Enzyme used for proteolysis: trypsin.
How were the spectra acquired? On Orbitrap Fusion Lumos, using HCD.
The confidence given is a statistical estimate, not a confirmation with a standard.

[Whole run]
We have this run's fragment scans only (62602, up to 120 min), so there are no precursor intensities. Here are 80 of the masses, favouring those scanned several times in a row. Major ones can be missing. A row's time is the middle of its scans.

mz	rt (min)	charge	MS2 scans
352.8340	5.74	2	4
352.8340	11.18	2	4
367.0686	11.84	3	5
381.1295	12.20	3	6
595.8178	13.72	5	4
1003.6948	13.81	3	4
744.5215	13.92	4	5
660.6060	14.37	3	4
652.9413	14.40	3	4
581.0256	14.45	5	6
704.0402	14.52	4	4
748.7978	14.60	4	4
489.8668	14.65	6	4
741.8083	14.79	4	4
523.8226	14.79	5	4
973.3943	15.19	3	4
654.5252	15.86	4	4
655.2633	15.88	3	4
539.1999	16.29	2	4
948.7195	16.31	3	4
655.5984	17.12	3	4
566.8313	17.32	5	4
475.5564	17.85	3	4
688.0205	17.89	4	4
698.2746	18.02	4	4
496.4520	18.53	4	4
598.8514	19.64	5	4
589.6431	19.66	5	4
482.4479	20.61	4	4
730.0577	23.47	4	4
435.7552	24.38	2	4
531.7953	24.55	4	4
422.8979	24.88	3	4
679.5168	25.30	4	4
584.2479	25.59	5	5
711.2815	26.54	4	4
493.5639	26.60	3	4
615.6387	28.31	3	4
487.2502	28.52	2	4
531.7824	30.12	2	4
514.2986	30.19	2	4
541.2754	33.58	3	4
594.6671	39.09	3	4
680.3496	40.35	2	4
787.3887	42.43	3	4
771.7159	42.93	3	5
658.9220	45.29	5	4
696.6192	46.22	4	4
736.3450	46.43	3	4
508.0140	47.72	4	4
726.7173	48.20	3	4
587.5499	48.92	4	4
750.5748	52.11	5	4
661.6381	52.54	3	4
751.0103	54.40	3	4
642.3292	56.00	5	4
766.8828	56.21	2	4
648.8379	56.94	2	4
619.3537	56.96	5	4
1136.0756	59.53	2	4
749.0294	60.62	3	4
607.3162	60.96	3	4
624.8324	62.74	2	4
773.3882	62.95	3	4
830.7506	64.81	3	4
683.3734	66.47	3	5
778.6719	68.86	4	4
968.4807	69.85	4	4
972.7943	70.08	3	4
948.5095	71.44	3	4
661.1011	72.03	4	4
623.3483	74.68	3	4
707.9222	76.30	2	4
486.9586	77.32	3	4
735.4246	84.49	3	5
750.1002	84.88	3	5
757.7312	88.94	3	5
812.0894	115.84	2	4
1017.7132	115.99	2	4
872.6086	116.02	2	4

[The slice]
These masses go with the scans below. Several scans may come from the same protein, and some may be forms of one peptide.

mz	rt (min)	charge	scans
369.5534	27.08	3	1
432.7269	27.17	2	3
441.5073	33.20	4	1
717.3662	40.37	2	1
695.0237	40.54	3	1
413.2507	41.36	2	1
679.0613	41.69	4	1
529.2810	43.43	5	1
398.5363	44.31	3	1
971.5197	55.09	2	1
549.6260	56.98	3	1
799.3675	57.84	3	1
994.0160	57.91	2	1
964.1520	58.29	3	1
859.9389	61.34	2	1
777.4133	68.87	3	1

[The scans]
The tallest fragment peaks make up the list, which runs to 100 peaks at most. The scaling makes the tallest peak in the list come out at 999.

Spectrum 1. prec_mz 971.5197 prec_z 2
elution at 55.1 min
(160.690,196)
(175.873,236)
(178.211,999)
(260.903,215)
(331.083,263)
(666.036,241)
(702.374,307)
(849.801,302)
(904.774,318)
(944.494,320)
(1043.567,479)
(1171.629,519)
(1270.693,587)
Hits:
  MTSGPVVVQVLEGENAIAK 90%
Identified fragments: 1270.693 = y(12), 1171.629 = y(11), 1043.567 = y(10), 944.494 = y(9), 702.374 = y(7)

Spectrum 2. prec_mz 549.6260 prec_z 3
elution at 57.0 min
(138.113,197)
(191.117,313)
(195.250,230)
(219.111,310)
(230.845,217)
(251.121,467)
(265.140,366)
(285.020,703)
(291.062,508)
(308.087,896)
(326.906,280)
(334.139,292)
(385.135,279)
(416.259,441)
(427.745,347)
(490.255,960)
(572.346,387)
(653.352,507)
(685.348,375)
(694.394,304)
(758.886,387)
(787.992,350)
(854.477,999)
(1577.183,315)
Hits:
  AFDFAQLPNAGVGLAR 90%
Identified fragments: 854.477 = y(9), 416.259 = y(4), 572.346 = y(6), 427.745 = y(9)^2, 191.117 = a(2), 219.111 = b(2), 334.139 = b(3)

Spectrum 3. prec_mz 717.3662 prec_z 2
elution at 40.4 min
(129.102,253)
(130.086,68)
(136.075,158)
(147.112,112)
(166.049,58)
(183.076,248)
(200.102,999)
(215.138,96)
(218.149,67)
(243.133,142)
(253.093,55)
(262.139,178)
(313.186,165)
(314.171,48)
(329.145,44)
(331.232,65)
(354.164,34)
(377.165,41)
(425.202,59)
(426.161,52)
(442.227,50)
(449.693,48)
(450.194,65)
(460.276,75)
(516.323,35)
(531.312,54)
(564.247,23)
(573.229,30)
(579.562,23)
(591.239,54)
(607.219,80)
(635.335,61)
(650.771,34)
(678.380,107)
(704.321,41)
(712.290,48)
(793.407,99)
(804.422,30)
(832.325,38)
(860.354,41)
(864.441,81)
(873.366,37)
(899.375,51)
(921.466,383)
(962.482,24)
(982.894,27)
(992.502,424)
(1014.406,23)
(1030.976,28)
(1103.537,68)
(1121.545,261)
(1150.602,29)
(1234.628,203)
Hits:
  AQIEAGADFAEIAK 99%
Identified fragments: 200.102 = b(2), 992.502 = y(10), 921.466 = y(9), 1121.545 = y(11), 129.102 = y(1)-H2O, 183.076 = b(2)-NH3, 1234.628 = y(12), 313.186 = b(3), 243.133 = int. IE, 147.112 = y(1), 678.380 = y(6), 793.407 = y(7), 215.138 = int. IE-CO, 864.441 = y(8), 460.276 = y(4), 130.086 = y(1)-NH3, 1103.537 = y(11)-H2O, 218.149 = y(2), 331.232 = y(3), 425.202 = b(4)-NH3, 531.312 = y(5), 442.227 = b(4), 314.171 = int. IEA, 329.145 = int. EAGA

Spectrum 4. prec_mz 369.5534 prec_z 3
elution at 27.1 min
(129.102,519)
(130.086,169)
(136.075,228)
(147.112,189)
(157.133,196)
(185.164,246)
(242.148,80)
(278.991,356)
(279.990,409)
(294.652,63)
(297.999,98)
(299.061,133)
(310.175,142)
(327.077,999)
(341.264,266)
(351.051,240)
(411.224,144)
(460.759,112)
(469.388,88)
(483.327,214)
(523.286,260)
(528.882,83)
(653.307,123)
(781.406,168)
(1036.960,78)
Hits:
  VLLKDDLYK 99%
Identified fragments: 129.102 = y(1)-H2O, 185.164 = a(2), 136.075 = Y immonium, 147.112 = y(1), 130.086 = y(1)-NH3, 781.406 = y(6), 310.175 = y(2), 653.307 = y(5)

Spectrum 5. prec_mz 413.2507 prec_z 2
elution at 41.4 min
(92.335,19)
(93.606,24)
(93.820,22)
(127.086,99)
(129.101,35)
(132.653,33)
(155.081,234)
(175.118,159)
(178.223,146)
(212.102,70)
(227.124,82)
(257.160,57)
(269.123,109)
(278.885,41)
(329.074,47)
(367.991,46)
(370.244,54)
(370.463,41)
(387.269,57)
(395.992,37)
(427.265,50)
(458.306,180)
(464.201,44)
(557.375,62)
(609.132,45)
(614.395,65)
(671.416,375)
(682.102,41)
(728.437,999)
Hits:
  PGGGVALVR 99%
Identified fragments: 728.437 = y(8), 671.416 = y(7), 155.081 = b(2), 458.306 = y(4), 175.118 = y(1), 269.123 = b(4), 127.086 = a(2), 212.102 = b(3), 614.395 = y(6), 557.375 = y(5), 257.160 = y(2)-NH3, 387.269 = y(3), 370.244 = y(3)-NH3

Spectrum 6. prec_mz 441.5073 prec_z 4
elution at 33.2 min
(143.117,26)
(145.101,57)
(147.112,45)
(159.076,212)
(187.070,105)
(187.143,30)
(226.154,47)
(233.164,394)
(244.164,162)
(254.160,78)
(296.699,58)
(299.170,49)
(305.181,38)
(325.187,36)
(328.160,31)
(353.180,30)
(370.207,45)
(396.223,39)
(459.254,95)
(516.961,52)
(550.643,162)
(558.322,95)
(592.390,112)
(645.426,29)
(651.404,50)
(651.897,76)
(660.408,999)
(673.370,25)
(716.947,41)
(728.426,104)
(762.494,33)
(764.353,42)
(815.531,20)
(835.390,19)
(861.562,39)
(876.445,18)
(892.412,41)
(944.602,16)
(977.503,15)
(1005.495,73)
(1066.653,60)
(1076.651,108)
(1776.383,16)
Hits:
  ITTRFEEAGLKIVASK 90%
Identified fragments: 550.643 = y(15)^3, 1005.495 = b(9), 516.961 = y(14)^3, 147.112 = y(1), 305.181 = y(3), 187.143 = a(2), 645.426 = y(6), 815.531 = y(8), 977.503 = a(9)

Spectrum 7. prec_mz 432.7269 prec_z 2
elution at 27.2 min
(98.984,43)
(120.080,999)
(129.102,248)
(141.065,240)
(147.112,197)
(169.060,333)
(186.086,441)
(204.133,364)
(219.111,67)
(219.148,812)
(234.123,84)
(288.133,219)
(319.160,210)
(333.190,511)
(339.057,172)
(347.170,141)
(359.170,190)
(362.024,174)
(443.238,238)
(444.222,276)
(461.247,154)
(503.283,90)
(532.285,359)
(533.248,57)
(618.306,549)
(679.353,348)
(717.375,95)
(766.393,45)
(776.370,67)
Hits:
  FVVDAEGK 95%
Identified fragments: 120.080 = F immonium, 219.148 = a(2), 618.306 = y(6), 204.133 = y(2), 129.102 = y(1)-H2O, 147.112 = y(1), 717.375 = y(7)

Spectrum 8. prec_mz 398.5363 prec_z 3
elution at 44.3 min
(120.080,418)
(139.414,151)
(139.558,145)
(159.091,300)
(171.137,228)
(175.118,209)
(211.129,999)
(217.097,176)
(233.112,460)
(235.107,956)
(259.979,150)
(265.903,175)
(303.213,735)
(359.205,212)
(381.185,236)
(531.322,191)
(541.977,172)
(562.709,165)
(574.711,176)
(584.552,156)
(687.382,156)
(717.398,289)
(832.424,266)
Hits:
  VDFDWLDKR 95%
Identified fragments: 303.213 = y(2), 120.080 = F immonium, 159.091 = W immonium, 717.398 = y(5), 832.424 = y(6), 359.205 = y(5)^2, 175.118 = y(1), 531.322 = y(4)

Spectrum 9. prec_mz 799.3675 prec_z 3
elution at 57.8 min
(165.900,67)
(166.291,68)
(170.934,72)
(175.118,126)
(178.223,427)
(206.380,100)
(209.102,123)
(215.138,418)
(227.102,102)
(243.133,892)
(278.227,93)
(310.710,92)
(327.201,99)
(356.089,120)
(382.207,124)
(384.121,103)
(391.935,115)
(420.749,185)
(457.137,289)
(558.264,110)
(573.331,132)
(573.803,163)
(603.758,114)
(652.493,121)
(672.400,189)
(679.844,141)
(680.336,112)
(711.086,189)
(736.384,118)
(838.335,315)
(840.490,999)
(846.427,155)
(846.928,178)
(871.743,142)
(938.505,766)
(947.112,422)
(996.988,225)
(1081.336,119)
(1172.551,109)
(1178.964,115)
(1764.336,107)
Hits:
  C(pyrocam)PDTPANVTVDADGC(cam)PAVAEVVR 40%
  other 60%
Identified fragments: 840.490 = y(8), 838.335 = b(8), 457.137 = b(4), 672.400 = y(6), 420.749 = y(8)^2, 573.331 = y(5), 175.118 = y(1), 382.207 = int. PANV, 356.089 = b(3)

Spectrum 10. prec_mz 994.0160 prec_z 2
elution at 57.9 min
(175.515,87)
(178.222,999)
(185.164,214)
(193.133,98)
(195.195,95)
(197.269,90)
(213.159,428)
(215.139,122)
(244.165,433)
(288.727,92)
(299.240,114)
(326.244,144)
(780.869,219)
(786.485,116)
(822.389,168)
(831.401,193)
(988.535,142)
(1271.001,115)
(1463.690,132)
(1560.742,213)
Hits:
  LVITPTDGSDPYEELIPK 90%
Identified fragments: 244.165 = y(2), 213.159 = b(2), 780.869 = y(14)^2, 185.164 = a(2), 1560.742 = y(14), 831.401 = y(15)^2, 822.389 = y(15)-H2O^2, 326.244 = b(3), 988.535 = y(8), 1463.690 = y(13), 215.139 = int. IT

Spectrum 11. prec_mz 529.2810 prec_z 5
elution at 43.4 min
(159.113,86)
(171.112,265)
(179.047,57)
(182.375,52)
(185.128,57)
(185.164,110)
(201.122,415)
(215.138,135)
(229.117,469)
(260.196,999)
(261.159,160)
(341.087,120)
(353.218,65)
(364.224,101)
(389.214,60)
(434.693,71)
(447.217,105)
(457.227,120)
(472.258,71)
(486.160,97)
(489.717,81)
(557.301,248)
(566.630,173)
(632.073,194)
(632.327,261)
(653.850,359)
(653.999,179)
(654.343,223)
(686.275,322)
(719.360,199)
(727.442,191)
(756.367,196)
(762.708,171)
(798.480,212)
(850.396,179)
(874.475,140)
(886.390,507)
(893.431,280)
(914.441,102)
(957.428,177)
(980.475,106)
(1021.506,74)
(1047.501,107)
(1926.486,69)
Hits:
  VELDVKFDFDKSVVKPNSYGDIK 90%
Identified fragments: 260.196 = y(2), 229.117 = b(2), 201.122 = a(2), 653.850 = y(12)^2, 893.431 = y(8), 654.343 = b(17)^3, 457.227 = b(4), 447.217 = y(8)^2

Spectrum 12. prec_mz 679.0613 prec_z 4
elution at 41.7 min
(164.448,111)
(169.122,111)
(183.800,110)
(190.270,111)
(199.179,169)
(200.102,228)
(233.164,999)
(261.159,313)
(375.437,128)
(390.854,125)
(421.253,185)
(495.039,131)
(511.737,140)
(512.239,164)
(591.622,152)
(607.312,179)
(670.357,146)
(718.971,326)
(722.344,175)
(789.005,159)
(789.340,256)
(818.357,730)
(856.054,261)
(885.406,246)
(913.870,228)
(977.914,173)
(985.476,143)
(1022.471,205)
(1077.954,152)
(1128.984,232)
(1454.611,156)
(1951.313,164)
Hits:
  FLAQVAEKDAGDDEAMHYDADFVR 90%
Identified fragments: 233.164 = a(2), 818.357 = y(22)^3, 718.971 = y(19)^3, 261.159 = b(2), 856.054 = y(23)^3, 885.406 = y(7), 913.870 = y(16)^2, 200.102 = int. AQ, 1022.471 = y(8), 421.253 = y(3), 607.312 = y(5), 722.344 = y(6), 977.914 = y(17)^2, 512.239 = y(8)^2 M+1, 1077.954 = y(19)^2, 511.737 = y(8)^2

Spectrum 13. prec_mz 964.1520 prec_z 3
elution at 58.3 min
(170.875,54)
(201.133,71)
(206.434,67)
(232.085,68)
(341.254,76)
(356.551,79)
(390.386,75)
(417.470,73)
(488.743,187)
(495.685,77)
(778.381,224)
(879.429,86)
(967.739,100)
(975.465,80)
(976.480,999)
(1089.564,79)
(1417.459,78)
Hits:
  SLGVDLIDVSSGGTSVNAEIPTGPGYQTR 60%
  other 40%
Identified fragments: 976.480 = y(9), 778.381 = y(7), 488.743 = y(9)^2, 879.429 = y(8), 1089.564 = y(10)

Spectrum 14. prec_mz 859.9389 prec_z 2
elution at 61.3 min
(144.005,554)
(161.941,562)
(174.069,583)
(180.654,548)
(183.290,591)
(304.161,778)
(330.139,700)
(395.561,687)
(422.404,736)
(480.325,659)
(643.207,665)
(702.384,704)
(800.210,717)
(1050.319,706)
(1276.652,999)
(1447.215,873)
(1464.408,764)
Hits:
  SNQLFQEGLGLLDER 90%
Identified fragments: 1276.652 = y(11), 304.161 = y(2), 702.384 = y(6), 330.139 = b(3)

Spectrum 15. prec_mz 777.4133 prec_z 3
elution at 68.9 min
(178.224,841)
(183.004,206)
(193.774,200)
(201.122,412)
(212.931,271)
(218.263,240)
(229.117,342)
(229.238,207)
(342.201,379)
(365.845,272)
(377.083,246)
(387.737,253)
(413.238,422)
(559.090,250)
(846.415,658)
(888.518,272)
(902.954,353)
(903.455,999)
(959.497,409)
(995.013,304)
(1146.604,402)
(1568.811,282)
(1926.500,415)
Hits: not identified

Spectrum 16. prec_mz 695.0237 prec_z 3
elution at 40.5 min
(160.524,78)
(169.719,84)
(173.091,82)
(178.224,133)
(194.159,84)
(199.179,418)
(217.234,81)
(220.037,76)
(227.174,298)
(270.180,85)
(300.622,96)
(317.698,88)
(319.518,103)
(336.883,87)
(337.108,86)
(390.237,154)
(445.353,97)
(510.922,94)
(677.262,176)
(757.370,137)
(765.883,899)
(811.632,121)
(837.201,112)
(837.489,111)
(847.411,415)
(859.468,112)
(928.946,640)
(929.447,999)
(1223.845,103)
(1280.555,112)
Hits:
  LIYYPTVTREPFENQGR 90%
Identified fragments: 929.447 = y(15)^2 M+1, 765.883 = y(13)^2, 928.946 = y(15)^2, 199.179 = a(2), 227.174 = b(2), 390.237 = b(3), 757.370 = y(13)-NH3^2

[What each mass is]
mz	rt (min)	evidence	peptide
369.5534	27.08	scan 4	VLLKDDLYK
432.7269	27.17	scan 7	FVVDAEGK
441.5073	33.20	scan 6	ITTRFEEAGLKIVASK
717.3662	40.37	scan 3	AQIEAGADFAEIAK
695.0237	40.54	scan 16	LIYYPTVTREPFENQGR
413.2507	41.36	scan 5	PGGGVALVR
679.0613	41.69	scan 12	FLAQVAEKDAGDDEAMHYDADFVR
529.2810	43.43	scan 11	VELDVKFDFDKSVVKPNSYGDIK
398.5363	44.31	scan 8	VDFDWLDKR
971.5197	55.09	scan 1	MTSGPVVVQVLEGENAIAK
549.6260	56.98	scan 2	AFDFAQLPNAGVGLAR
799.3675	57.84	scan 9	C(pyrocam)PDTPANVTVDADGC(cam)PAVAEVVR (only a guess)
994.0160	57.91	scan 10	LVITPTDGSDPYEELIPK
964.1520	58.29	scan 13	SLGVDLIDVSSGGTSVNAEIPTGPGYQTR (uncertain)
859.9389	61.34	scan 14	SNQLFQEGLGLLDER
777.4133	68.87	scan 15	not assigned